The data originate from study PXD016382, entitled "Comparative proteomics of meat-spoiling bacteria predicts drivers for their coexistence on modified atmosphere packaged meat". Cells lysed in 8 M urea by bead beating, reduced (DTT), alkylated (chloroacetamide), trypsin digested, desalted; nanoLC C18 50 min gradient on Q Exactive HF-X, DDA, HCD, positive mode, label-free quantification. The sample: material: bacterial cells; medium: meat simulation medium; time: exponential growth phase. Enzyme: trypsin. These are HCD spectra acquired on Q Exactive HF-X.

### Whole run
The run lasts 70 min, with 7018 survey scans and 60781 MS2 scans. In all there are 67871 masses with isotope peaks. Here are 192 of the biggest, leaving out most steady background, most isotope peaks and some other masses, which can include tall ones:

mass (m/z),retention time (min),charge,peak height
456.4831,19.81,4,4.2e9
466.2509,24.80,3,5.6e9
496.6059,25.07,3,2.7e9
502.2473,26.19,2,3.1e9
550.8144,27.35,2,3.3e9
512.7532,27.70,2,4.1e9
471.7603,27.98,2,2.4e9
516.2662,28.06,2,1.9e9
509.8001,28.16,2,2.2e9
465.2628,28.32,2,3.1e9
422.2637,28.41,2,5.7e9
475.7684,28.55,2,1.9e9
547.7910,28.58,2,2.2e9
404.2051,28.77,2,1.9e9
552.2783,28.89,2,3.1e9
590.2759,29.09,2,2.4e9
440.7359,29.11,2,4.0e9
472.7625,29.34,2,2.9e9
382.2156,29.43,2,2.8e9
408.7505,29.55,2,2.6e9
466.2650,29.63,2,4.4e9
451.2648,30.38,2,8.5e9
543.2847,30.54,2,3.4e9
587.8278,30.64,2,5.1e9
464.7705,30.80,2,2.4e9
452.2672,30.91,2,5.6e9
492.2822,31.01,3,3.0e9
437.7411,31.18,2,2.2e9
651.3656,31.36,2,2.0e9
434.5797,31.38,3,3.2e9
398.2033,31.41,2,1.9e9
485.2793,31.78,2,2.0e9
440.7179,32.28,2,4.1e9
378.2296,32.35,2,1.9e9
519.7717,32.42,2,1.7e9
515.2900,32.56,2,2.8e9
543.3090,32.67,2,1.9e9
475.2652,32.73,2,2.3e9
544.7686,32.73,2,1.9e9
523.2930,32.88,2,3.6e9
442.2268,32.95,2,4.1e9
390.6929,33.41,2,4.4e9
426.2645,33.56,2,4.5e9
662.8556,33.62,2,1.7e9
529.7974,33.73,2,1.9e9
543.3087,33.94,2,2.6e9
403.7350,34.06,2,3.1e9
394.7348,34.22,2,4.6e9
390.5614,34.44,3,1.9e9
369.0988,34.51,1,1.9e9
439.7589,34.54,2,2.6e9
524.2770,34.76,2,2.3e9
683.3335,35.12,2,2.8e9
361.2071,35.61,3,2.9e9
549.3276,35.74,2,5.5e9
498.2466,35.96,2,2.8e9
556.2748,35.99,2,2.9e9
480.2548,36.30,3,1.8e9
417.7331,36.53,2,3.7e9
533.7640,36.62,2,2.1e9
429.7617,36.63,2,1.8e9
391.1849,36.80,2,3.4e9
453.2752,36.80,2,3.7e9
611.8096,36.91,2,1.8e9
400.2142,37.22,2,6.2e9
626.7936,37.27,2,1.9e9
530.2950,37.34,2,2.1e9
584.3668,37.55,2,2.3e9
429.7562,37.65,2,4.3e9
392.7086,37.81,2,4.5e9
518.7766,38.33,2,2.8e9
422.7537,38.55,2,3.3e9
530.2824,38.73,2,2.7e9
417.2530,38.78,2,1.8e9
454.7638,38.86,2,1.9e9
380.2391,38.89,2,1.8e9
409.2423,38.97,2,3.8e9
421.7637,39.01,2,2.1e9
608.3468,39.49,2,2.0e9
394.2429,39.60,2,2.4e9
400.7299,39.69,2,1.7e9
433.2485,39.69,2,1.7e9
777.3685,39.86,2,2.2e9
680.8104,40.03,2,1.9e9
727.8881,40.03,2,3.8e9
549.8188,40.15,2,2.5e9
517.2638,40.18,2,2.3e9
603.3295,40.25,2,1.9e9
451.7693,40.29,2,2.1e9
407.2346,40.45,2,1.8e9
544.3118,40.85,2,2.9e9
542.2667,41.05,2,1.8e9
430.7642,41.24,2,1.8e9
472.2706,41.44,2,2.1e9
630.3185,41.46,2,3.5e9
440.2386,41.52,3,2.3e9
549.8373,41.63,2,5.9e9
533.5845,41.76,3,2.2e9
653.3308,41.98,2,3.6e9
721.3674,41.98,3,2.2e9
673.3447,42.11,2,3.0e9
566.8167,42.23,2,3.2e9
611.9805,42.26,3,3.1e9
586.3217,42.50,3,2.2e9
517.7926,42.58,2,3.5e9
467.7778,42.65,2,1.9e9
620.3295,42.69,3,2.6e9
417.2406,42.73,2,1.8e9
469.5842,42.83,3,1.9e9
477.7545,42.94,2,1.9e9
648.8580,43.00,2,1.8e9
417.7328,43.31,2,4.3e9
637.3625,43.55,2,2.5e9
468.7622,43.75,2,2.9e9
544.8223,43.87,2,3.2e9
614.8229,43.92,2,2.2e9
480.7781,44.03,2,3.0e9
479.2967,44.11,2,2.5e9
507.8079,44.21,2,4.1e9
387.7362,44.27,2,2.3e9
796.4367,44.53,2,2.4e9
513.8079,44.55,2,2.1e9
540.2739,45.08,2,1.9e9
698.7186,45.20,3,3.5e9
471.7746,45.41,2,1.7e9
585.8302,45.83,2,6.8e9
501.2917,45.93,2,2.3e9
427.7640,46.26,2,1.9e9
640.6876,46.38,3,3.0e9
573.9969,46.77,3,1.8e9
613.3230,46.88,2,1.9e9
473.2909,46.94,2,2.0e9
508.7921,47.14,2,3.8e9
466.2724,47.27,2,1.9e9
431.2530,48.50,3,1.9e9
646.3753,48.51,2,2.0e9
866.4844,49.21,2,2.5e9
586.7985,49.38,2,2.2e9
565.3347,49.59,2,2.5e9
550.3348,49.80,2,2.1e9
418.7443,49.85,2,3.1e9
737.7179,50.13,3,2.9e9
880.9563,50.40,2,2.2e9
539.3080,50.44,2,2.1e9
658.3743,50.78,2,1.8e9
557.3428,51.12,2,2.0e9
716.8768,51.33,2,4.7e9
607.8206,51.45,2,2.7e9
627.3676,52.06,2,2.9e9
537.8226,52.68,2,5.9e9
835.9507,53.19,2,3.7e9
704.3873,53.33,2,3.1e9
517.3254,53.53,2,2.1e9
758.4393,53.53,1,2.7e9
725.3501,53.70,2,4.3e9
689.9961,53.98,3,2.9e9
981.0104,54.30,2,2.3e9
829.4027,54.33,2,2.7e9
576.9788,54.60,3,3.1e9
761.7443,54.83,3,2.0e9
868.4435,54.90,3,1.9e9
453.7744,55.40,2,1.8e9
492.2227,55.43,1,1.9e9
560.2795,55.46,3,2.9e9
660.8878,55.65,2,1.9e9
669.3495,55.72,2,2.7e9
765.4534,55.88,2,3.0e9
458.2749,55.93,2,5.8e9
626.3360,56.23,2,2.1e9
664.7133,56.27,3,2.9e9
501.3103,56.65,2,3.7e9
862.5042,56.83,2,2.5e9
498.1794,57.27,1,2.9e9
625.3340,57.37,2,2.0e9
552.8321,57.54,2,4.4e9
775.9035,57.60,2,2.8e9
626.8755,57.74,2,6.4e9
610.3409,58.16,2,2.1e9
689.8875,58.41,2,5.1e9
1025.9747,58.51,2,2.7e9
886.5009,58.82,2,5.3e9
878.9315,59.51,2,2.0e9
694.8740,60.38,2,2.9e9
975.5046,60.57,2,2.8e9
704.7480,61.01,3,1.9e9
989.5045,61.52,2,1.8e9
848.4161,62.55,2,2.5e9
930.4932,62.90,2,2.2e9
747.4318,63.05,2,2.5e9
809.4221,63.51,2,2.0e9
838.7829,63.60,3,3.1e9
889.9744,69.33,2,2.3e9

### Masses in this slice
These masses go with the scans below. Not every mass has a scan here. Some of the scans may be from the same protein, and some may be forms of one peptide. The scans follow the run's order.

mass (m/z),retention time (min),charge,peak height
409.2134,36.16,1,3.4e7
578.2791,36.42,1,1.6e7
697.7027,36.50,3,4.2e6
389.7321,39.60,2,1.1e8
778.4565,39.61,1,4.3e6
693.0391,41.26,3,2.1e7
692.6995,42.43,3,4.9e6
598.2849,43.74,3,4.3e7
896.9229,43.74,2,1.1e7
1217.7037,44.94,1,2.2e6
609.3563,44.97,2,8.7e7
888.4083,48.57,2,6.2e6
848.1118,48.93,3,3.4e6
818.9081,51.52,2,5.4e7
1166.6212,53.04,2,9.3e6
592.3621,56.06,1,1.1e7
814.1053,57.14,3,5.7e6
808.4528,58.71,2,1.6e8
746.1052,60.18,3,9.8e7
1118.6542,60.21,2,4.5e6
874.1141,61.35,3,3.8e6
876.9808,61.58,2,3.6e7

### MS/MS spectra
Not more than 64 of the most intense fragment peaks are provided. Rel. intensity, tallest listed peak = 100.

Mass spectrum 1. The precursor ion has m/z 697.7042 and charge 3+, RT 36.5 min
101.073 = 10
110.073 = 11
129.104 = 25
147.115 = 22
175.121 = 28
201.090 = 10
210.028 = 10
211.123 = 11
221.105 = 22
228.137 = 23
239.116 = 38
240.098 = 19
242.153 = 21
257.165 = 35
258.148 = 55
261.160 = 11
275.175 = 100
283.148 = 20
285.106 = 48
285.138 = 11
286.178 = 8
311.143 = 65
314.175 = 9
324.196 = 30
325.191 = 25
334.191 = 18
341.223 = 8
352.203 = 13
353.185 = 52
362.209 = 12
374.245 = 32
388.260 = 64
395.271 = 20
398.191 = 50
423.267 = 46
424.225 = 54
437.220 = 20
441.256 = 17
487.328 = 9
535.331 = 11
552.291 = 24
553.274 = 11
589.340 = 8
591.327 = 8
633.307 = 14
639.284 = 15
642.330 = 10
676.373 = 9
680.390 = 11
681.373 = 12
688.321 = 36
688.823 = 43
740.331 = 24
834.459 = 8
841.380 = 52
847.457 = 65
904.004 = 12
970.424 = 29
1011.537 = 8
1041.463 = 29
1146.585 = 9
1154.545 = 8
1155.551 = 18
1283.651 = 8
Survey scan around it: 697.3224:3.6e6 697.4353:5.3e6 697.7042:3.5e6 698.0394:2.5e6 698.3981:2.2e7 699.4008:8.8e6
Suggested sequence: M(ox)HIPTVIHEQNSVAGVTNK (confidence 0.90)
From: UDP-N-acetylglucosamine--N-acetylmuramyl-(pentapeptide) pyrophosphoryl-undecaprenol N-acetylglucosamine transferase (murG, A0AB35FYG8)
Peak labels:
101.073 = 10 = immonium Q
110.073 = 11 = immonium H
129.104 = 25 = y1-H2O
147.115 = 22 = y1
175.121 = 28 = none
201.090 = 10 = none
210.028 = 10 = none
211.123 = 11 = none
221.105 = 22 = b2-CH4SO
228.137 = 23 = VAG internal
239.116 = 38 = none
240.098 = 19 = none
242.153 = 21 = none
257.165 = 35 = none
258.148 = 55 = SVA internal
261.160 = 11 = y2
275.175 = 100 = none
283.148 = 20 = none
285.106 = 48 = b2
285.138 = 11 = none
286.178 = 8 = none
311.143 = 65 = none
314.175 = 9 = none
324.196 = 30 = none
325.191 = 25 = none
334.191 = 18 = b3-CH4SO
341.223 = 8 = none
352.203 = 13 = none
353.185 = 52 = none
362.209 = 12 = y3
374.245 = 32 = none
388.260 = 64 = none
395.271 = 20 = none
398.191 = 50 = b3
423.267 = 46 = none
424.225 = 54 = none
437.220 = 20 = none
441.256 = 17 = none
487.328 = 9 = none
535.331 = 11 = none
552.291 = 24 = none
553.274 = 11 = none
589.340 = 8 = y6
591.327 = 8 = none
633.307 = 14 = none
639.284 = 15 = none
642.330 = 10 = y12++
676.373 = 9 = p-CH4SO+++
680.390 = 11 = none
681.373 = 12 = none
688.321 = 36 = none
688.823 = 43 = none
740.331 = 24 = none
834.459 = 8 = none
841.380 = 52 = none
847.457 = 65 = y16++
904.004 = 12 = y17++
970.424 = 29 = none
1011.537 = 8 = none
1041.463 = 29 = none
1146.585 = 9 = y11
1154.545 = 8 = none
1155.551 = 18 = none
1283.651 = 8 = y12

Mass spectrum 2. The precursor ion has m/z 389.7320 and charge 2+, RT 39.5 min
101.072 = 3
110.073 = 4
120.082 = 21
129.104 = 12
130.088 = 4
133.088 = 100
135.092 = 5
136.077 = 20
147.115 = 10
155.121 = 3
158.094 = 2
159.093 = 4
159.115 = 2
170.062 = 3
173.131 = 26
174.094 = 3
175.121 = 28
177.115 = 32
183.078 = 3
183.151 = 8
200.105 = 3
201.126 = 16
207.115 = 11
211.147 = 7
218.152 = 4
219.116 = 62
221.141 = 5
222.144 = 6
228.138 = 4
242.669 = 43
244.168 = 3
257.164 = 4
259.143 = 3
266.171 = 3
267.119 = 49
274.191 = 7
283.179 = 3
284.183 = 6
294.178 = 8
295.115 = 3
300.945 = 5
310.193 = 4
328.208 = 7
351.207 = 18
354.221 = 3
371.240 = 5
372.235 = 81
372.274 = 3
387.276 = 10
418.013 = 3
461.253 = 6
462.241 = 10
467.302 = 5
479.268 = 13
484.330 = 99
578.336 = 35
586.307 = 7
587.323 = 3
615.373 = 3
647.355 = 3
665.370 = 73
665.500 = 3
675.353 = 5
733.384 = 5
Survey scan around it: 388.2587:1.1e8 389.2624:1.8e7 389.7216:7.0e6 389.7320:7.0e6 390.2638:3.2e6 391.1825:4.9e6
Suggested sequence: LSVQGFK (confidence 0.95)
From: UDP-N-acetylglucosamine--N-acetylmuramyl-(pentapeptide) pyrophosphoryl-undecaprenol N-acetylglucosamine transferase (murG, A0AB35FYG8)
Peak labels:
101.072 = 3 = immonium Q
110.073 = 4 = none
120.082 = 21 = immonium F
129.104 = 12 = y1-H2O
130.088 = 4 = y1-NH3
133.088 = 100 = none
135.092 = 5 = none
136.077 = 20 = none
147.115 = 10 = y1
155.121 = 3 = none
158.094 = 2 = none
159.093 = 4 = none
159.115 = 2 = none
170.062 = 3 = none
173.131 = 26 = a2
174.094 = 3 = none
175.121 = 28 = none
177.115 = 32 = none
183.078 = 3 = none
183.151 = 8 = none
200.105 = 3 = none
201.126 = 16 = b2
207.115 = 11 = none
211.147 = 7 = none
218.152 = 4 = none
219.116 = 62 = none
221.141 = 5 = none
222.144 = 6 = none
228.138 = 4 = none
242.669 = 43 = none
244.168 = 3 = none
257.164 = 4 = none
259.143 = 3 = none
266.171 = 3 = none
267.119 = 49 = none
274.191 = 7 = none
283.179 = 3 = none
284.183 = 6 = none
294.178 = 8 = none
295.115 = 3 = none
300.945 = 5 = none
310.193 = 4 = none
328.208 = 7 = none
351.207 = 18 = y3
354.221 = 3 = none
371.240 = 5 = none
372.235 = 81 = none
372.274 = 3 = none
387.276 = 10 = none
418.013 = 3 = none
461.253 = 6 = y4-H2O
462.241 = 10 = y4-NH3
467.302 = 5 = none
479.268 = 13 = y4
484.330 = 99 = none
578.336 = 35 = y5
586.307 = 7 = none
587.323 = 3 = none
615.373 = 3 = none
647.355 = 3 = y6-H2O
665.370 = 73 = y6
665.500 = 3 = none
675.353 = 5 = none
733.384 = 5 = none

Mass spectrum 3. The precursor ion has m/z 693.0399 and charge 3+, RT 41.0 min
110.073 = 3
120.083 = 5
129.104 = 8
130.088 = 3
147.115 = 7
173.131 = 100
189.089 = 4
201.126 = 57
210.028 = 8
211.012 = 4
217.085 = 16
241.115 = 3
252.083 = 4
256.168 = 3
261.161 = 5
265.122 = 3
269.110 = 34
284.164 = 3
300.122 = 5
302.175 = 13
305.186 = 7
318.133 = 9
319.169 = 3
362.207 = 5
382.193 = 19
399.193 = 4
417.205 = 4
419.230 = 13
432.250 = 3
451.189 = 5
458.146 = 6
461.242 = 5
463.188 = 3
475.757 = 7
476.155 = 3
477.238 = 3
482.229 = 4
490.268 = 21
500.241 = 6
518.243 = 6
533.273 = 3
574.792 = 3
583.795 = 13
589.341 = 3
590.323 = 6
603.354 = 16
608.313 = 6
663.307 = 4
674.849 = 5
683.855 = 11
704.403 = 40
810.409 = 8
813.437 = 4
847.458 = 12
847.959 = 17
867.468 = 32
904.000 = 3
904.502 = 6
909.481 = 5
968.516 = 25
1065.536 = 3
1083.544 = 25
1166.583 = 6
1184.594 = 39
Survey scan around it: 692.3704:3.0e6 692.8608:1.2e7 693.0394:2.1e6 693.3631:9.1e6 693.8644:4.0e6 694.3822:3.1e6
Suggested sequence: MHIPTVIHEQNSVAGVTNK selected as M+2 (confidence 0.85)
From: UDP-N-acetylglucosamine--N-acetylmuramyl-(pentapeptide) pyrophosphoryl-undecaprenol N-acetylglucosamine transferase (murG, A0AB35FYG8)
Peak labels:
110.073 = 3 = immonium H
120.083 = 5 = none
129.104 = 8 = y1-H2O
130.088 = 3 = y1-NH3
147.115 = 7 = y1
173.131 = 100 = none
189.089 = 4 = none
201.126 = 57 = none
210.028 = 8 = none
211.012 = 4 = none
217.085 = 16 = none
241.115 = 3 = a2
252.083 = 4 = none
256.168 = 3 = none
261.161 = 5 = y2
265.122 = 3 = none
269.110 = 34 = b2
284.164 = 3 = none
300.122 = 5 = none
302.175 = 13 = none
305.186 = 7 = none
318.133 = 9 = none
319.169 = 3 = none
362.207 = 5 = y3
382.193 = 19 = b3
399.193 = 4 = none
417.205 = 4 = none
419.230 = 13 = none
432.250 = 3 = none
451.189 = 5 = none
458.146 = 6 = none
461.242 = 5 = b4-H2O
463.188 = 3 = none
475.757 = 7 = none
476.155 = 3 = none
477.238 = 3 = none
482.229 = 4 = none
490.268 = 21 = none
500.241 = 6 = none
518.243 = 6 = none
533.273 = 3 = none
574.792 = 3 = none
583.795 = 13 = none
589.341 = 3 = y6
590.323 = 6 = none
603.354 = 16 = none
608.313 = 6 = none
663.307 = 4 = none
674.849 = 5 = none
683.855 = 11 = none
704.403 = 40 = none
810.409 = 8 = none
813.437 = 4 = none
847.458 = 12 = y16++
847.959 = 17 = y16++ iso1
867.468 = 32 = none
904.000 = 3 = y17++
904.502 = 6 = y17++ iso1
909.481 = 5 = none
968.516 = 25 = none
1065.536 = 3 = none
1083.544 = 25 = none
1166.583 = 6 = none
1184.594 = 39 = none

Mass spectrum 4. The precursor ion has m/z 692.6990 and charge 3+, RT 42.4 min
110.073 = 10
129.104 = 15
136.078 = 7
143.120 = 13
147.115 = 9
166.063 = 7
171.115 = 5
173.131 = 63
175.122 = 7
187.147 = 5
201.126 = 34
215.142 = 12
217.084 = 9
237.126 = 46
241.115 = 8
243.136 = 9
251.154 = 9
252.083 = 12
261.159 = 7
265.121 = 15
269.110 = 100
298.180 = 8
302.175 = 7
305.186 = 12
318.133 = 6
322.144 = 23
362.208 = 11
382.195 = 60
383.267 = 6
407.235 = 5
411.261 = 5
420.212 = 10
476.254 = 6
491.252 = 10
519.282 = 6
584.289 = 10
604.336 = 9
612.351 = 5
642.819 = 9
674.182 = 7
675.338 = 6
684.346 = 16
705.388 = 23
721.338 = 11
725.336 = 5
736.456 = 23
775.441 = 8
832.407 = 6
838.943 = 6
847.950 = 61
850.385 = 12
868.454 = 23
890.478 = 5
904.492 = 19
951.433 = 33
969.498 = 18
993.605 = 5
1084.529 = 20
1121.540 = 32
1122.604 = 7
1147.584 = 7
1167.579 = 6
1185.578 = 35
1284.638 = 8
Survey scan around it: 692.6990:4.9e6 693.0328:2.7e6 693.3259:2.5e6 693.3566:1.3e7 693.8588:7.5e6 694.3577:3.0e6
Against scan 1, the neutral mass is about 15.02 Da lighter. Recurring here: that scan's y1, y2 and y3.
Suggested sequence: MHIPTVIHEQN(deam)SVAGVTNK (confidence 0.90)
From: UDP-N-acetylglucosamine--N-acetylmuramyl-(pentapeptide) pyrophosphoryl-undecaprenol N-acetylglucosamine transferase (murG, A0AB35FYG8)
Peak labels:
110.073 = 10 = immonium H
129.104 = 15 = y1-H2O
136.078 = 7 = none
143.120 = 13 = none
147.115 = 9 = y1
166.063 = 7 = none
171.115 = 5 = none
173.131 = 63 = none
175.122 = 7 = none
187.147 = 5 = none
201.126 = 34 = none
215.142 = 12 = none
217.084 = 9 = none
237.126 = 46 = none
241.115 = 8 = a2
243.136 = 9 = none
251.154 = 9 = none
252.083 = 12 = none
261.159 = 7 = y2
265.121 = 15 = none
269.110 = 100 = b2
298.180 = 8 = PTV internal
302.175 = 7 = none
305.186 = 12 = none
318.133 = 6 = none
322.144 = 23 = none
362.208 = 11 = y3
382.195 = 60 = b3
383.267 = 6 = none
407.235 = 5 = none
411.261 = 5 = none
420.212 = 10 = none
476.254 = 6 = none
491.252 = 10 = none
519.282 = 6 = none
584.289 = 10 = none
604.336 = 9 = none
612.351 = 5 = none
642.819 = 9 = y12++
674.182 = 7 = none
675.338 = 6 = none
684.346 = 16 = none
705.388 = 23 = none
721.338 = 11 = none
725.336 = 5 = none
736.456 = 23 = none
775.441 = 8 = y8
832.407 = 6 = none
838.943 = 6 = y16-H2O++
847.950 = 61 = y16++
850.385 = 12 = none
868.454 = 23 = none
890.478 = 5 = none
904.492 = 19 = y17++
951.433 = 33 = none
969.498 = 18 = none
993.605 = 5 = none
1084.529 = 20 = none
1121.540 = 32 = none
1122.604 = 7 = none
1147.584 = 7 = y11
1167.579 = 6 = none
1185.578 = 35 = none
1284.638 = 8 = y12

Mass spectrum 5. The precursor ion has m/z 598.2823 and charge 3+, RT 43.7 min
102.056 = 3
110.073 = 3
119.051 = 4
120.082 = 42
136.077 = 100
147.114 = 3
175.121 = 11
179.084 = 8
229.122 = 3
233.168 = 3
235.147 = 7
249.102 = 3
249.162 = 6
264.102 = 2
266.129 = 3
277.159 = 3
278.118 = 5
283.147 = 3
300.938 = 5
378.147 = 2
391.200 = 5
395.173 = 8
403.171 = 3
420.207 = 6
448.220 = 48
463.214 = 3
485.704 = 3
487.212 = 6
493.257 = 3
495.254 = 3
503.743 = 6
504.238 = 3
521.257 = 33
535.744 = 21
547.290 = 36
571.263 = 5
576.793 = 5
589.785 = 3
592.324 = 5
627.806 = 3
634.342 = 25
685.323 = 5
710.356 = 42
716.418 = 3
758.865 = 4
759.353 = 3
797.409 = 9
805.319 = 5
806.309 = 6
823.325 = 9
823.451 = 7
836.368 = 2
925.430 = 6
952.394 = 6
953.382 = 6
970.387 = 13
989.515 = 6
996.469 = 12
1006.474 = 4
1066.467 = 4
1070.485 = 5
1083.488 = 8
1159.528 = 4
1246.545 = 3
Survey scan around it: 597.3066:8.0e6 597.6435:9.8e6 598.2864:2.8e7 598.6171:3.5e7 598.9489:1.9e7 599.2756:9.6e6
Suggested sequence: QHEPDSEFLYVGSER (confidence 0.99)
From: UDP-N-acetylglucosamine--N-acetylmuramyl-(pentapeptide) pyrophosphoryl-undecaprenol N-acetylglucosamine transferase (murG, A0AB35FYG8)
Peak labels:
102.056 = 3 = immonium E
110.073 = 3 = immonium H
119.051 = 4 = none
120.082 = 42 = immonium F
136.077 = 100 = immonium Y
147.114 = 3 = none
175.121 = 11 = y1
179.084 = 8 = none
229.122 = 3 = none
233.168 = 3 = none
235.147 = 7 = none
249.102 = 3 = b2-NH3
249.162 = 6 = LY-CO internal
264.102 = 2 = none
266.129 = 3 = b2
277.159 = 3 = LY internal
278.118 = 5 = none
283.147 = 3 = none
300.938 = 5 = none
378.147 = 2 = b3-NH3
391.200 = 5 = y3
395.173 = 8 = b3
403.171 = 3 = none
420.207 = 6 = none
448.220 = 48 = y4
463.214 = 3 = none
485.704 = 3 = b8++
487.212 = 6 = none
493.257 = 3 = none
495.254 = 3 = none
503.743 = 6 = none
504.238 = 3 = none
521.257 = 33 = none
535.744 = 21 = none
547.290 = 36 = y5
571.263 = 5 = none
576.793 = 5 = none
589.785 = 3 = none
592.324 = 5 = none
627.806 = 3 = none
634.342 = 25 = none
685.323 = 5 = none
710.356 = 42 = y6
716.418 = 3 = none
758.865 = 4 = none
759.353 = 3 = none
797.409 = 9 = none
805.319 = 5 = b7-H2O
806.309 = 6 = b7-NH3
823.325 = 9 = b7
823.451 = 7 = none
836.368 = 2 = none
925.430 = 6 = none
952.394 = 6 = b8-H2O
953.382 = 6 = b8-NH3
970.387 = 13 = none
989.515 = 6 = none
996.469 = 12 = none
1006.474 = 4 = none
1066.467 = 4 = b9-NH3
1070.485 = 5 = none
1083.488 = 8 = b9
1159.528 = 4 = none
1246.545 = 3 = b10
Likely interfering peptide: LNQHVMSDAYLTNMR, charge 3, m/z 598.29; its peaks: y3 420.207, b4 493.257, y4 521.257, b5 592.324, y5 634.342, y6 797.409, b8 925.430, b9 996.469, b10 1159.528

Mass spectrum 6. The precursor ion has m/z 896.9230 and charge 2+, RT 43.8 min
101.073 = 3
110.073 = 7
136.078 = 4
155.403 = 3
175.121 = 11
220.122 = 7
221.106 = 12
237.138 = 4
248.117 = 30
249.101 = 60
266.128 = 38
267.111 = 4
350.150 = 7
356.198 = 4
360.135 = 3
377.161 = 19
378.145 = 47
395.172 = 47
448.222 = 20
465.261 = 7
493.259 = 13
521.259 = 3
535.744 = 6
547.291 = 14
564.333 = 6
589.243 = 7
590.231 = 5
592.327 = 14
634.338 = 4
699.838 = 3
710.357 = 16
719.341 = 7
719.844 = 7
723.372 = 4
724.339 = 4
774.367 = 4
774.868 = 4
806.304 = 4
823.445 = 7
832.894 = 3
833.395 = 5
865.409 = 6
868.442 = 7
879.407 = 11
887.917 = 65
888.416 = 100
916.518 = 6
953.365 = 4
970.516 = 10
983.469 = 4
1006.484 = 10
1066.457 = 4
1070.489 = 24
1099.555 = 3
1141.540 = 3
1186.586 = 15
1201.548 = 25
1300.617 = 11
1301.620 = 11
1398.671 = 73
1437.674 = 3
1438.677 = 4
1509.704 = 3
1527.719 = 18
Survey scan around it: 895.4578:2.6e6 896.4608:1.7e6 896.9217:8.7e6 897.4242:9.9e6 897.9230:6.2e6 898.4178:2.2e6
Same neutral mass as scan 5, at another charge and at about the same time. The peaks in common include scan 5's b2, b3, y1, y4, y5 and y6.
Suggested sequence: QHEPDSEFLYVGSER (confidence 0.99)
From: UDP-N-acetylglucosamine--N-acetylmuramyl-(pentapeptide) pyrophosphoryl-undecaprenol N-acetylglucosamine transferase (murG, A0AB35FYG8)
Peak labels:
101.073 = 3 = a1
110.073 = 7 = immonium H
136.078 = 4 = immonium Y
155.403 = 3 = none
175.121 = 11 = y1
220.122 = 7 = none
221.106 = 12 = none
237.138 = 4 = none
248.117 = 30 = b2-H2O
249.101 = 60 = b2-NH3
266.128 = 38 = b2
267.111 = 4 = HE internal
350.150 = 7 = none
356.198 = 4 = none
360.135 = 3 = none
377.161 = 19 = b3-H2O
378.145 = 47 = b3-NH3
395.172 = 47 = b3
448.222 = 20 = y4
465.261 = 7 = none
493.259 = 13 = none
521.259 = 3 = none
535.744 = 6 = none
547.291 = 14 = y5
564.333 = 6 = none
589.243 = 7 = b5-H2O
590.231 = 5 = b5-NH3
592.327 = 14 = none
634.338 = 4 = none
699.838 = 3 = y12++
710.357 = 16 = y6
719.341 = 7 = none
719.844 = 7 = none
723.372 = 4 = none
724.339 = 4 = none
774.367 = 4 = none
774.868 = 4 = none
806.304 = 4 = b7-NH3
823.445 = 7 = y7
832.894 = 3 = y14++
833.395 = 5 = y14++ iso1
865.409 = 6 = none
868.442 = 7 = none
879.407 = 11 = none
887.917 = 65 = p-H2O++
888.416 = 100 = p-NH3++
916.518 = 6 = none
953.365 = 4 = none
970.516 = 10 = y8
983.469 = 4 = none
1006.484 = 10 = none
1066.457 = 4 = b9-NH3
1070.489 = 24 = none
1099.555 = 3 = y9
1141.540 = 3 = none
1186.586 = 15 = y10
1201.548 = 25 = none
1300.617 = 11 = none
1301.620 = 11 = y11
1398.671 = 73 = y12
1437.674 = 3 = none
1438.677 = 4 = none
1509.704 = 3 = y13-H2O
1527.719 = 18 = y13

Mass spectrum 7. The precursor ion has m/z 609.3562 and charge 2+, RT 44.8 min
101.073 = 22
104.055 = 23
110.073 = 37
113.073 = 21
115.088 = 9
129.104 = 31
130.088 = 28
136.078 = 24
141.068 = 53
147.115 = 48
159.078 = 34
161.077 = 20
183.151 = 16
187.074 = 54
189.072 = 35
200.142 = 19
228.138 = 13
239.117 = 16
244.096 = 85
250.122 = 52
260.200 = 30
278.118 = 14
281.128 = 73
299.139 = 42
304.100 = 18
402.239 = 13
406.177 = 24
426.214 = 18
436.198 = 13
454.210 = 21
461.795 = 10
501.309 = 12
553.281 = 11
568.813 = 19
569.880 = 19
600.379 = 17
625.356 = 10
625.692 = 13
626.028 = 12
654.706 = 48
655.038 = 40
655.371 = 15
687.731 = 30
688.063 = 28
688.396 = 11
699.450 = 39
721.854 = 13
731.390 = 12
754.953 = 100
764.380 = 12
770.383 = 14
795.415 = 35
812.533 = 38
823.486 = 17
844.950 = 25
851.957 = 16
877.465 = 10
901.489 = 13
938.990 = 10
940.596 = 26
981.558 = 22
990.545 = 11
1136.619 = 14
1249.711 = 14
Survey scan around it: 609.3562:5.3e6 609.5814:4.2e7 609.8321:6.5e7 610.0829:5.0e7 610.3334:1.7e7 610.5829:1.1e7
Suggested sequence: NYQIVVVTGPK (confidence 0.99)
From: UDP-N-acetylglucosamine--N-acetylmuramyl-(pentapeptide) pyrophosphoryl-undecaprenol N-acetylglucosamine transferase (murG, A0AB35FYG8)
Peak labels:
101.073 = 22 = immonium Q
104.055 = 23 = none
110.073 = 37 = none
113.073 = 21 = none
115.088 = 9 = none
129.104 = 31 = y1-H2O
130.088 = 28 = y1-NH3
136.078 = 24 = immonium Y
141.068 = 53 = none
147.115 = 48 = y1
159.078 = 34 = none
161.077 = 20 = none
183.151 = 16 = none
187.074 = 54 = none
189.072 = 35 = none
200.142 = 19 = none
228.138 = 13 = none
239.117 = 16 = none
244.096 = 85 = none
250.122 = 52 = a2
260.200 = 30 = none
278.118 = 14 = b2
281.128 = 73 = none
299.139 = 42 = none
304.100 = 18 = none
402.239 = 13 = y4
406.177 = 24 = b3
426.214 = 18 = none
436.198 = 13 = none
454.210 = 21 = none
461.795 = 10 = y9-H2O++
501.309 = 12 = y5
553.281 = 11 = none
568.813 = 19 = none
569.880 = 19 = none
600.379 = 17 = y6
625.356 = 10 = none
625.692 = 13 = none
626.028 = 12 = none
654.706 = 48 = none
655.038 = 40 = none
655.371 = 15 = none
687.731 = 30 = none
688.063 = 28 = none
688.396 = 11 = none
699.450 = 39 = y7
721.854 = 13 = none
731.390 = 12 = none
754.953 = 100 = none
764.380 = 12 = none
770.383 = 14 = none
795.415 = 35 = none
812.533 = 38 = y8
823.486 = 17 = none
844.950 = 25 = none
851.957 = 16 = none
877.465 = 10 = none
901.489 = 13 = none
938.990 = 10 = none
940.596 = 26 = y9
981.558 = 22 = none
990.545 = 11 = none
1136.619 = 14 = none
1249.711 = 14 = none

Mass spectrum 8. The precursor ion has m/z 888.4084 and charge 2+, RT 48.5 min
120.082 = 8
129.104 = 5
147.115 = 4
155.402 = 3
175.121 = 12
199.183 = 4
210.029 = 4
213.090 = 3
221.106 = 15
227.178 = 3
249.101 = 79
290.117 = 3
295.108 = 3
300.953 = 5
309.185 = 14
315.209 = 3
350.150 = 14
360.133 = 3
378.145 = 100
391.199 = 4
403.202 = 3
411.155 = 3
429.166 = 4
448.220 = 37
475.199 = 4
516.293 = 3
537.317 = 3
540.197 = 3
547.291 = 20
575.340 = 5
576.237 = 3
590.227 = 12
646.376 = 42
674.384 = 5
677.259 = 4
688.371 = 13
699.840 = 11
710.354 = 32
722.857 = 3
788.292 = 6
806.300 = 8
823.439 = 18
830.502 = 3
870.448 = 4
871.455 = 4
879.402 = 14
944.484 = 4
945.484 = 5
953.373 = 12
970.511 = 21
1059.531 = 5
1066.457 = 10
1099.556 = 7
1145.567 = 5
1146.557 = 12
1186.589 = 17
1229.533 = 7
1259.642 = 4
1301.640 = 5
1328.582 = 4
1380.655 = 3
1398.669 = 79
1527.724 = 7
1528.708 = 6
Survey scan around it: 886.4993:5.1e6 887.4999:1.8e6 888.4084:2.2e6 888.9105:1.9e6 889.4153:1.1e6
Compared with scan 5, the neutral mass is about 17.02 Da lighter. The peaks in common include that scan's y1, y3, y4, y5 and y6. Shifted by that mass: that scan's b2 to 249.101, b3 to 378.145, b7 to 806.300, b9 to 1066.457, b10 to 1229.533.
Suggested sequence: (pyro)-QHEPDSEFLYVGSER (confidence 0.99)
From: UDP-N-acetylglucosamine--N-acetylmuramyl-(pentapeptide) pyrophosphoryl-undecaprenol N-acetylglucosamine transferase (murG, A0AB35FYG8)
Peak labels:
120.082 = 8 = immonium F
129.104 = 5 = none
147.115 = 4 = none
155.402 = 3 = none
175.121 = 12 = y1
199.183 = 4 = none
210.029 = 4 = none
213.090 = 3 = PD internal
221.106 = 15 = a2
227.178 = 3 = none
249.101 = 79 = b2
290.117 = 3 = none
295.108 = 3 = none
300.953 = 5 = none
309.185 = 14 = none
315.209 = 3 = none
350.150 = 14 = a3
360.133 = 3 = b3-H2O
378.145 = 100 = b3
391.199 = 4 = y3
403.202 = 3 = none
411.155 = 3 = none
429.166 = 4 = EPDS internal
448.220 = 37 = y4
475.199 = 4 = b4
516.293 = 3 = none
537.317 = 3 = none
540.197 = 3 = none
547.291 = 20 = y5
575.340 = 5 = none
576.237 = 3 = PDSEF internal
590.227 = 12 = b5
646.376 = 42 = none
674.384 = 5 = none
677.259 = 4 = b6
688.371 = 13 = none
699.840 = 11 = y12++
710.354 = 32 = y6
722.857 = 3 = none
788.292 = 6 = b7-H2O
806.300 = 8 = b7
823.439 = 18 = y7
830.502 = 3 = none
870.448 = 4 = none
871.455 = 4 = none
879.402 = 14 = p-H2O++
944.484 = 4 = none
945.484 = 5 = none
953.373 = 12 = b8
970.511 = 21 = y8
1059.531 = 5 = none
1066.457 = 10 = b9
1099.556 = 7 = y9
1145.567 = 5 = none
1146.557 = 12 = none
1186.589 = 17 = y10
1229.533 = 7 = b10
1259.642 = 4 = none
1301.640 = 5 = none
1328.582 = 4 = none
1380.655 = 3 = y12-H2O
1398.669 = 79 = y12
1527.724 = 7 = y13
1528.708 = 6 = none

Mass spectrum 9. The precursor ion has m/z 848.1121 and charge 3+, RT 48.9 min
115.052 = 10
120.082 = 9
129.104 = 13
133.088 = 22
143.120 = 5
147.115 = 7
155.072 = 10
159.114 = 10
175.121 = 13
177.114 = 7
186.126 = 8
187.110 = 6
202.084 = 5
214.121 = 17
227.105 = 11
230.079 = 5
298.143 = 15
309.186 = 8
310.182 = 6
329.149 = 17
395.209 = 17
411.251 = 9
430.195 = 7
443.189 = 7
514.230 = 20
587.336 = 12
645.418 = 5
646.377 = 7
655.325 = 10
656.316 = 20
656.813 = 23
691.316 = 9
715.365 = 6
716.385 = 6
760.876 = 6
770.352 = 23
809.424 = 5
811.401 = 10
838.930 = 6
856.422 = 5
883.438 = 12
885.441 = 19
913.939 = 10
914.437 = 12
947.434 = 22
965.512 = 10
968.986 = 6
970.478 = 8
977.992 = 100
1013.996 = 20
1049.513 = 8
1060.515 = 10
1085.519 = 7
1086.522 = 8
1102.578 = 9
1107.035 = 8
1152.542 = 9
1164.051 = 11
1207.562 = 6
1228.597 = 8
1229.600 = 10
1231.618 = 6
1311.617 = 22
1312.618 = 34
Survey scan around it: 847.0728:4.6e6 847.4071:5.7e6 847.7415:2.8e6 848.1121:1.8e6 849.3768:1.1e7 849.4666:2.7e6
Suggested sequence: unknown

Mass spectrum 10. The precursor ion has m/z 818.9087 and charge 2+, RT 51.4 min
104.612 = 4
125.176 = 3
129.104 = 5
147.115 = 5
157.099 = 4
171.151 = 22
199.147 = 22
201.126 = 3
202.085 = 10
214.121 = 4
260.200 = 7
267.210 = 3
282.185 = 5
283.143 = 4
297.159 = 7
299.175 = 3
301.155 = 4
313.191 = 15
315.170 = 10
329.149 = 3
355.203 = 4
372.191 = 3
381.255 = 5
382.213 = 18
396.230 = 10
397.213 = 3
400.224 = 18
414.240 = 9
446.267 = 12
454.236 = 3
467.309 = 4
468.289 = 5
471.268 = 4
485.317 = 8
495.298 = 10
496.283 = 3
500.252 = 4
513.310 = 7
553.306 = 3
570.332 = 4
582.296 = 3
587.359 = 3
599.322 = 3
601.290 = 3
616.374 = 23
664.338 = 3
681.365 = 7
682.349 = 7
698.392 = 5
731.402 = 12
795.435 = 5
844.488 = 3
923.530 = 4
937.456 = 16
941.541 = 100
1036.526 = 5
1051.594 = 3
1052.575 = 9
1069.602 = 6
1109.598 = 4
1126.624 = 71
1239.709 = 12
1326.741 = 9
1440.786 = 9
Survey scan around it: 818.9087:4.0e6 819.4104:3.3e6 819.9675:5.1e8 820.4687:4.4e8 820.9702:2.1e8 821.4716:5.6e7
Suggested sequence: GVESDIVPATGMAFDK (confidence 0.90)
From: UDP-N-acetylglucosamine--N-acetylmuramyl-(pentapeptide) pyrophosphoryl-undecaprenol N-acetylglucosamine transferase (murG, A0AB35FYG8)
Peak labels:
104.612 = 4 = none
125.176 = 3 = none
129.104 = 5 = a2
147.115 = 5 = y1
157.099 = 4 = b2
171.151 = 22 = none
199.147 = 22 = none
201.126 = 3 = none
202.085 = 10 = none
214.121 = 4 = none
260.200 = 7 = none
267.210 = 3 = none
282.185 = 5 = none
283.143 = 4 = none
297.159 = 7 = none
299.175 = 3 = none
301.155 = 4 = none
313.191 = 15 = none
315.170 = 10 = none
329.149 = 3 = none
355.203 = 4 = none
372.191 = 3 = none
381.255 = 5 = none
382.213 = 18 = none
396.230 = 10 = none
397.213 = 3 = none
400.224 = 18 = none
414.240 = 9 = none
446.267 = 12 = none
454.236 = 3 = none
467.309 = 4 = none
468.289 = 5 = none
471.268 = 4 = none
485.317 = 8 = none
495.298 = 10 = none
496.283 = 3 = none
500.252 = 4 = none
513.310 = 7 = none
553.306 = 3 = none
570.332 = 4 = none
582.296 = 3 = none
587.359 = 3 = none
599.322 = 3 = none
601.290 = 3 = b6
616.374 = 23 = none
664.338 = 3 = none
681.365 = 7 = none
682.349 = 7 = b7-H2O
698.392 = 5 = none
731.402 = 12 = none
795.435 = 5 = none
844.488 = 3 = none
923.530 = 4 = none
937.456 = 16 = y9
941.541 = 100 = none
1036.526 = 5 = y10
1051.594 = 3 = none
1052.575 = 9 = none
1069.602 = 6 = none
1109.598 = 4 = none
1126.624 = 71 = none
1239.709 = 12 = none
1326.741 = 9 = none
1440.786 = 9 = none

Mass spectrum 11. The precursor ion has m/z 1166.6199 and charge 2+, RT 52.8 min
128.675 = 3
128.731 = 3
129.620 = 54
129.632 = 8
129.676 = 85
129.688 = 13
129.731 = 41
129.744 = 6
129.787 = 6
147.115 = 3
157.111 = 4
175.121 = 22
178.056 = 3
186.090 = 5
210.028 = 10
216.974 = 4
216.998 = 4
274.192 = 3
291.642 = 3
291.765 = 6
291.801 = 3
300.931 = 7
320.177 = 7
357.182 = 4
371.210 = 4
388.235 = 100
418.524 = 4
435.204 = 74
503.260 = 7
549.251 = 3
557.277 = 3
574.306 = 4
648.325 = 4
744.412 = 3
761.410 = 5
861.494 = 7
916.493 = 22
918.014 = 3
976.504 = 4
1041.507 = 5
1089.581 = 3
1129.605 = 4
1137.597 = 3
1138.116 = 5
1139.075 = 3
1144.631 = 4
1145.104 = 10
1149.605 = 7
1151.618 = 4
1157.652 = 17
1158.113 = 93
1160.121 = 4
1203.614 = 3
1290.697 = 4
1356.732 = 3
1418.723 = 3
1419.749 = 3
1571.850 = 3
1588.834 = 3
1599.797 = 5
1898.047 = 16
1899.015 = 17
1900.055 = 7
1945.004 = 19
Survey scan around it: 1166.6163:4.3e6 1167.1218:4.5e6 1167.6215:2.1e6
Suggested sequence: RYDNVLSQLNSQGIAVADNVR (confidence 0.99)
From: UDP-N-acetylglucosamine--N-acetylmuramyl-(pentapeptide) pyrophosphoryl-undecaprenol N-acetylglucosamine transferase (murG, A0AB35FYG8)
Peak labels:
128.675 = 3 = none
128.731 = 3 = none
129.620 = 54 = none
129.632 = 8 = none
129.676 = 85 = none
129.688 = 13 = none
129.731 = 41 = none
129.744 = 6 = none
129.787 = 6 = none
147.115 = 3 = none
157.111 = 4 = y1-H2O
175.121 = 22 = y1
178.056 = 3 = none
186.090 = 5 = QG internal
210.028 = 10 = none
216.974 = 4 = none
216.998 = 4 = none
274.192 = 3 = y2
291.642 = 3 = none
291.765 = 6 = none
291.801 = 3 = none
300.931 = 7 = none
320.177 = 7 = b2
357.182 = 4 = AVAD internal
371.210 = 4 = y3-NH3
388.235 = 100 = y3
418.524 = 4 = none
435.204 = 74 = b3
503.260 = 7 = y4
549.251 = 3 = b4
557.277 = 3 = y5-NH3
574.306 = 4 = y5
648.325 = 4 = b5
744.412 = 3 = y7
761.410 = 5 = b6
861.494 = 7 = none
916.493 = 22 = none
918.014 = 3 = none
976.504 = 4 = b8
1041.507 = 5 = none
1089.581 = 3 = b9
1129.605 = 4 = y11
1137.597 = 3 = none
1138.116 = 5 = none
1139.075 = 3 = none
1144.631 = 4 = none
1145.104 = 10 = none
1149.605 = 7 = none
1151.618 = 4 = none
1157.652 = 17 = none
1158.113 = 93 = p-NH3++
1160.121 = 4 = none
1203.614 = 3 = b10
1290.697 = 4 = none
1356.732 = 3 = y13
1418.723 = 3 = b12
1419.749 = 3 = none
1571.850 = 3 = y15
1588.834 = 3 = b14
1599.797 = 5 = none
1898.047 = 16 = y18
1899.015 = 17 = none
1900.055 = 7 = none
1945.004 = 19 = b18

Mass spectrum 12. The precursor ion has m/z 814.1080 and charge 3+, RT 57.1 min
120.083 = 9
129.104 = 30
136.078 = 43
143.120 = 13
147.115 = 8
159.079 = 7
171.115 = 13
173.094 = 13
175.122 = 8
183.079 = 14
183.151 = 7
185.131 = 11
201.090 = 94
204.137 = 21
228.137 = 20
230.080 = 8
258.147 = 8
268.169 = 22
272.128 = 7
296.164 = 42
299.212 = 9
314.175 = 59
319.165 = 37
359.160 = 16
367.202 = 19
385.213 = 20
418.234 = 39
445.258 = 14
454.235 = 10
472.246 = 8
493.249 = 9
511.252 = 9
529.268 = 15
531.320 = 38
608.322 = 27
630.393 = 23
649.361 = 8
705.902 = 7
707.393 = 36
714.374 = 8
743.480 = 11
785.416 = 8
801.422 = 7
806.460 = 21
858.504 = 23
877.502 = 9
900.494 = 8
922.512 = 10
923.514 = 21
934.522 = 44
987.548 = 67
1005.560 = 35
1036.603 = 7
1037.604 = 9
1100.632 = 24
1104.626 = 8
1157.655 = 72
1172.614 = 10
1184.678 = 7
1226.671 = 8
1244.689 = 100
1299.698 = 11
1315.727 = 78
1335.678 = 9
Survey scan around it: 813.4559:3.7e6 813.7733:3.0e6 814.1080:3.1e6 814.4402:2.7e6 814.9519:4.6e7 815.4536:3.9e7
Suggested sequence: DFKPDVVVGTGGYVAGAVVYAAQR selected as M+1 (confidence 0.99)
From: UDP-N-acetylglucosamine--N-acetylmuramyl-(pentapeptide) pyrophosphoryl-undecaprenol N-acetylglucosamine transferase (murG, A0AB35FYG8)
Peak labels:
120.083 = 9 = immonium F
129.104 = 30 = none
136.078 = 43 = immonium Y
143.120 = 13 = none
147.115 = 8 = none
159.079 = 7 = none
171.115 = 13 = none
173.094 = 13 = none
175.122 = 8 = y1
183.079 = 14 = none
183.151 = 7 = none
185.131 = 11 = none
201.090 = 94 = none
204.137 = 21 = none
228.137 = 20 = VAG internal
230.080 = 8 = none
258.147 = 8 = VGT internal
268.169 = 22 = none
272.128 = 7 = none
296.164 = 42 = none
299.212 = 9 = none
314.175 = 59 = DVV internal
319.165 = 37 = none
359.160 = 16 = none
367.202 = 19 = none
385.213 = 20 = none
418.234 = 39 = none
445.258 = 14 = y4
454.235 = 10 = none
472.246 = 8 = none
493.249 = 9 = none
511.252 = 9 = none
529.268 = 15 = none
531.320 = 38 = none
608.322 = 27 = y5
630.393 = 23 = none
649.361 = 8 = none
705.902 = 7 = none
707.393 = 36 = y6
714.374 = 8 = none
743.480 = 11 = none
785.416 = 8 = none
801.422 = 7 = b7
806.460 = 21 = y7
858.504 = 23 = none
877.502 = 9 = y8
900.494 = 8 = b8
922.512 = 10 = none
923.514 = 21 = none
934.522 = 44 = y9
987.548 = 67 = none
1005.560 = 35 = y10
1036.603 = 7 = none
1037.604 = 9 = none
1100.632 = 24 = none
1104.626 = 8 = y11
1157.655 = 72 = none
1172.614 = 10 = b12
1184.678 = 7 = none
1226.671 = 8 = none
1244.689 = 100 = none
1299.698 = 11 = none
1315.727 = 78 = none
1335.678 = 9 = b13

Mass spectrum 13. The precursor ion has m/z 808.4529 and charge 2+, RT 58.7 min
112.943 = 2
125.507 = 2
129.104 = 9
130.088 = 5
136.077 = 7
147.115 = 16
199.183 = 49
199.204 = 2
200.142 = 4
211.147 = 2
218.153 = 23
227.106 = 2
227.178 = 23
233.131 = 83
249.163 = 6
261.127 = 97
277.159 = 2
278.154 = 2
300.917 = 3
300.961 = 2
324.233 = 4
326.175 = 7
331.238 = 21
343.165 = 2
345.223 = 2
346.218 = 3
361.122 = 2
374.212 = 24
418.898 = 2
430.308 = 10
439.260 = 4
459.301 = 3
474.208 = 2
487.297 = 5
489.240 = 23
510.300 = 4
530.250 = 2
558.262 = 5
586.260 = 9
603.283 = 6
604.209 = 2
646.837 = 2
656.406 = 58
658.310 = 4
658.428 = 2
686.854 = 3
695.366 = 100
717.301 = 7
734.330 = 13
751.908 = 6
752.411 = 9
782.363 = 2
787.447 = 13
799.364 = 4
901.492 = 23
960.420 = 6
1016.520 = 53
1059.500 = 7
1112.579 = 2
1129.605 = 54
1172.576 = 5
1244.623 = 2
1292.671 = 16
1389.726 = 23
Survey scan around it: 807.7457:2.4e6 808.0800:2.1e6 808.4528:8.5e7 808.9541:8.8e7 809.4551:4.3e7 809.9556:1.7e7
Suggested sequence: ILPYIDNMPEVLAK (confidence 0.99)
From: UDP-N-acetylglucosamine--N-acetylmuramyl-(pentapeptide) pyrophosphoryl-undecaprenol N-acetylglucosamine transferase (murG, A0AB35FYG8)
Peak labels:
112.943 = 2 = none
125.507 = 2 = none
129.104 = 9 = y1-H2O
130.088 = 5 = y1-NH3
136.077 = 7 = immonium Y
147.115 = 16 = y1
199.183 = 49 = a2
199.204 = 2 = none
200.142 = 4 = y2-H2O
211.147 = 2 = LP internal
218.153 = 23 = y2
227.106 = 2 = PE internal
227.178 = 23 = b2
233.131 = 83 = PY-CO internal
249.163 = 6 = YI-CO internal
261.127 = 97 = PY internal
277.159 = 2 = YI internal
278.154 = 2 = none
300.917 = 3 = none
300.961 = 2 = none
324.233 = 4 = b3
326.175 = 7 = PEV internal
331.238 = 21 = y3
343.165 = 2 = IDN internal
345.223 = 2 = none
346.218 = 3 = none
361.122 = 2 = DNM internal
374.212 = 24 = LPY internal
418.898 = 2 = none
430.308 = 10 = y4
439.260 = 4 = PEVL internal
459.301 = 3 = a4
474.208 = 2 = IDNM internal
487.297 = 5 = b4
489.240 = 23 = PYID internal
510.300 = 4 = PEVLA internal
530.250 = 2 = none
558.262 = 5 = none
586.260 = 9 = none
603.283 = 6 = PYIDN internal
604.209 = 2 = none
646.837 = 2 = y11++
656.406 = 58 = y6
658.310 = 4 = none
658.428 = 2 = none
686.854 = 3 = y12-NH3++
695.366 = 100 = y12++
717.301 = 7 = none
734.330 = 13 = PYIDNM internal
751.908 = 6 = y13++
752.411 = 9 = y13++ iso1
782.363 = 2 = none
787.447 = 13 = y7
799.364 = 4 = none
901.492 = 23 = y8
960.420 = 6 = none
1016.520 = 53 = y9
1059.500 = 7 = none
1112.579 = 2 = y10-NH3
1129.605 = 54 = y10
1172.576 = 5 = none
1244.623 = 2 = none
1292.671 = 16 = y11
1389.726 = 23 = y12

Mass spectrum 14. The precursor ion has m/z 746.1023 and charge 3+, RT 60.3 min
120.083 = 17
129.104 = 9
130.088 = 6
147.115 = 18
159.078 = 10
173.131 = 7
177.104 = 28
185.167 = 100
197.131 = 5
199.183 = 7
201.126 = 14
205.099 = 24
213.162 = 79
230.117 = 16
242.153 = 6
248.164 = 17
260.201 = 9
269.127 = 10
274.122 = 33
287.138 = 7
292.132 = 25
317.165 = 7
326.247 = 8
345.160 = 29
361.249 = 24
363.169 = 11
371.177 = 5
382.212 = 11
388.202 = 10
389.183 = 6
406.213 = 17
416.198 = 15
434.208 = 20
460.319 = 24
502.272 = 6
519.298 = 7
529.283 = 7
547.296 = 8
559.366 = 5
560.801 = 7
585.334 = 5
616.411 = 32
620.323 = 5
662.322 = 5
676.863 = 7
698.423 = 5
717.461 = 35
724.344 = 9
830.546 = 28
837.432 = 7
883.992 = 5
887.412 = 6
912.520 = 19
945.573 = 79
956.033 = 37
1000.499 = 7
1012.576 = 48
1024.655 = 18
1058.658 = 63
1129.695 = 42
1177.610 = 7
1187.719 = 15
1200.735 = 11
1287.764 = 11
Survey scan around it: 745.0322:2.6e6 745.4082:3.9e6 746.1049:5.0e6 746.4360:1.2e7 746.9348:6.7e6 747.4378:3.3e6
Suggested sequence: VILSGGGTGGHIYPALALAEVIK (confidence 0.90)
From: UDP-N-acetylglucosamine--N-acetylmuramyl-(pentapeptide) pyrophosphoryl-undecaprenol N-acetylglucosamine transferase (murG, A0AB35FYG8)
Peak labels:
120.083 = 17 = none
129.104 = 9 = y1-H2O
130.088 = 6 = y1-NH3
147.115 = 18 = y1
159.078 = 10 = none
173.131 = 7 = none
177.104 = 28 = none
185.167 = 100 = a2
197.131 = 5 = none
199.183 = 7 = none
201.126 = 14 = none
205.099 = 24 = none
213.162 = 79 = b2
230.117 = 16 = none
242.153 = 6 = none
248.164 = 17 = none
260.201 = 9 = y2
269.127 = 10 = none
274.122 = 33 = none
287.138 = 7 = none
292.132 = 25 = none
317.165 = 7 = none
326.247 = 8 = b3
345.160 = 29 = none
361.249 = 24 = none
363.169 = 11 = none
371.177 = 5 = none
382.212 = 11 = none
388.202 = 10 = none
389.183 = 6 = none
406.213 = 17 = none
416.198 = 15 = none
434.208 = 20 = none
460.319 = 24 = none
502.272 = 6 = none
519.298 = 7 = none
529.283 = 7 = none
547.296 = 8 = none
559.366 = 5 = none
560.801 = 7 = none
585.334 = 5 = none
616.411 = 32 = none
620.323 = 5 = none
662.322 = 5 = none
676.863 = 7 = none
698.423 = 5 = none
717.461 = 35 = none
724.344 = 9 = none
830.546 = 28 = none
837.432 = 7 = none
883.992 = 5 = none
887.412 = 6 = none
912.520 = 19 = y19++
945.573 = 79 = none
956.033 = 37 = y20++
1000.499 = 7 = none
1012.576 = 48 = y21++
1024.655 = 18 = y10
1058.658 = 63 = none
1129.695 = 42 = none
1177.610 = 7 = none
1187.719 = 15 = y11
1200.735 = 11 = none
1287.764 = 11 = none

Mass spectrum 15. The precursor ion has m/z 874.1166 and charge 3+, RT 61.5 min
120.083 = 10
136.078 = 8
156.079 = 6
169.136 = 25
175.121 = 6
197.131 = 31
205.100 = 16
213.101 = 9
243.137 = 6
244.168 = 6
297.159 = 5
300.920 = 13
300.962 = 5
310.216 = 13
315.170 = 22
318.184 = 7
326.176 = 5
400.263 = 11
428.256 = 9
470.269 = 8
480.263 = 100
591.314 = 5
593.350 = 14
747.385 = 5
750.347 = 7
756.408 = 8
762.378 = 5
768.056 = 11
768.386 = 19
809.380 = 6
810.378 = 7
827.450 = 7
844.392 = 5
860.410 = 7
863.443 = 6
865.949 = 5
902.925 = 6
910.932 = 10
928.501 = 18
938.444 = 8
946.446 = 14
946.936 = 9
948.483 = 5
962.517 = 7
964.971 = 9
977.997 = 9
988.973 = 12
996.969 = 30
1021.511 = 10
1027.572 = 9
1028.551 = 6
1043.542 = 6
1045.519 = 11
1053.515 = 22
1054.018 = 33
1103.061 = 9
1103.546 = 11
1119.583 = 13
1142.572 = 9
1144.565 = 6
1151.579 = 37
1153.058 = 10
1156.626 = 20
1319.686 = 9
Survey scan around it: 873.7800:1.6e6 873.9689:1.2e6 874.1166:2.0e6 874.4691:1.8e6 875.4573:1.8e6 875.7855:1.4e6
Suggested sequence: none found

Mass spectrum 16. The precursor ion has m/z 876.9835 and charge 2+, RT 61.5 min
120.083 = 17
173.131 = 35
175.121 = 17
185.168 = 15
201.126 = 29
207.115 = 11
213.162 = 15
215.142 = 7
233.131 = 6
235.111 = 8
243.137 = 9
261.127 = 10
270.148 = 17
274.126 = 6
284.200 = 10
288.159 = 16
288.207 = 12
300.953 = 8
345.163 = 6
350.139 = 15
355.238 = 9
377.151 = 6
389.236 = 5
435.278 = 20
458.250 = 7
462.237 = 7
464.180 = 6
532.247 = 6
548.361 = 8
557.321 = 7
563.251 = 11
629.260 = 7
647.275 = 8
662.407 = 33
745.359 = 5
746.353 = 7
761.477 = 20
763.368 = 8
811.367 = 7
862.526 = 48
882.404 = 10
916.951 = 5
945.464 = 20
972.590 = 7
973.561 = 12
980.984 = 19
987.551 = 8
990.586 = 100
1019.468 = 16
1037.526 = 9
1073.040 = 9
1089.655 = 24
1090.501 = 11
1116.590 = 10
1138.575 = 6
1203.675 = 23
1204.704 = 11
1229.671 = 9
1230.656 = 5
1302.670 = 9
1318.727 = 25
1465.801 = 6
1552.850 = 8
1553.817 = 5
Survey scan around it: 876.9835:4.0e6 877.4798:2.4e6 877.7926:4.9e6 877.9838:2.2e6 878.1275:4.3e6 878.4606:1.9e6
Suggested sequence: SLSFDNVQTVNLFLR (confidence 0.99)
From: UDP-N-acetylglucosamine--N-acetylmuramyl-(pentapeptide) pyrophosphoryl-undecaprenol N-acetylglucosamine transferase (murG, A0AB35FYG8)
Peak labels:
120.083 = 17 = immonium F
173.131 = 35 = a2
175.121 = 17 = y1
185.168 = 15 = none
201.126 = 29 = b2
207.115 = 11 = SF-CO internal
213.162 = 15 = none
215.142 = 7 = none
233.131 = 6 = none
235.111 = 8 = SF internal
243.137 = 9 = none
261.127 = 10 = none
270.148 = 17 = b3-H2O
274.126 = 6 = none
284.200 = 10 = none
288.159 = 16 = b3
288.207 = 12 = y2
300.953 = 8 = none
345.163 = 6 = none
350.139 = 15 = SFD internal
355.238 = 9 = none
377.151 = 6 = FDN internal
389.236 = 5 = none
435.278 = 20 = y3
458.250 = 7 = none
462.237 = 7 = none
464.180 = 6 = SFDN internal
532.247 = 6 = b5-H2O
548.361 = 8 = y4
557.321 = 7 = none
563.251 = 11 = none
629.260 = 7 = none
647.275 = 8 = b6-NH3
662.407 = 33 = y5
745.359 = 5 = b7-H2O
746.353 = 7 = none
761.477 = 20 = y6
763.368 = 8 = b7
811.367 = 7 = none
862.526 = 48 = y7
882.404 = 10 = none
916.951 = 5 = none
945.464 = 20 = none
972.590 = 7 = none
973.561 = 12 = y8-NH3
980.984 = 19 = none
987.551 = 8 = none
990.586 = 100 = y8
1019.468 = 16 = none
1037.526 = 9 = none
1073.040 = 9 = none
1089.655 = 24 = y9
1090.501 = 11 = none
1116.590 = 10 = none
1138.575 = 6 = none
1203.675 = 23 = none
1204.704 = 11 = none
1229.671 = 9 = none
1230.656 = 5 = none
1302.670 = 9 = none
1318.727 = 25 = y11
1465.801 = 6 = y12
1552.850 = 8 = none
1553.817 = 5 = none
Likely interfering peptide: IVAAMALAGSENSLVLAHAAYDETGR, charge 3, m/z 877.46; its peaks: b2 213.162, b3 284.200, b4 355.238, y4 462.237, b6 557.321, y7 811.367, y8 882.404, y9 1019.468, y10 1090.501

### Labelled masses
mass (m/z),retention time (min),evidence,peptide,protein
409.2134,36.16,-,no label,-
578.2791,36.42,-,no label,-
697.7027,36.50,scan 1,M(ox)HIPTVIHEQNSVAGVTNK,murG
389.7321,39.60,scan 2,LSVQGFK,murG
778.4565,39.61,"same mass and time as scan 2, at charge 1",LSVQGFK,murG
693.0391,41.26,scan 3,MHIPTVIHEQNSVAGVTNK selected as M+2,murG
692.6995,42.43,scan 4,MHIPTVIHEQN(deam)SVAGVTNK,murG
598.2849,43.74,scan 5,QHEPDSEFLYVGSER,murG
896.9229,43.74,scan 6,QHEPDSEFLYVGSER,murG
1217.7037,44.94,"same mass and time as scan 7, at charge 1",NYQIVVVTGPK,murG
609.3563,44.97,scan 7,NYQIVVVTGPK,murG
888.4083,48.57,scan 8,(pyro)-QHEPDSEFLYVGSER,murG
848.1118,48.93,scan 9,no label,-
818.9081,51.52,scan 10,GVESDIVPATGMAFDK,murG
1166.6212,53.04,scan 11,RYDNVLSQLNSQGIAVADNVR,murG
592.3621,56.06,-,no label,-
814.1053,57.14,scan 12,DFKPDVVVGTGGYVAGAVVYAAQR selected as M+1,murG
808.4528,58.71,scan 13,ILPYIDNMPEVLAK,murG
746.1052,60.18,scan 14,VILSGGGTGGHIYPALALAEVIK,murG
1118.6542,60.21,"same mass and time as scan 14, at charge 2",VILSGGGTGGHIYPALALAEVIK,murG
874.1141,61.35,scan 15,no label,-
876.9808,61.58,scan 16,SLSFDNVQTVNLFLR,murG

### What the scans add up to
- Scans 1, 2, 3, 4, 5, 6, 7, 8, 10, 11, 12, 13, 14 and 16: 10 peptides of UDP-N-acetylglucosamine--N-acetylmuramyl-(pentapeptide) pyrophosphoryl-undecaprenol N-acetylglucosamine transferase (murG, A0AB35FYG8). These scans cover residues 3-63, 65-79, 90-132 and 216-261 of its 369 residues.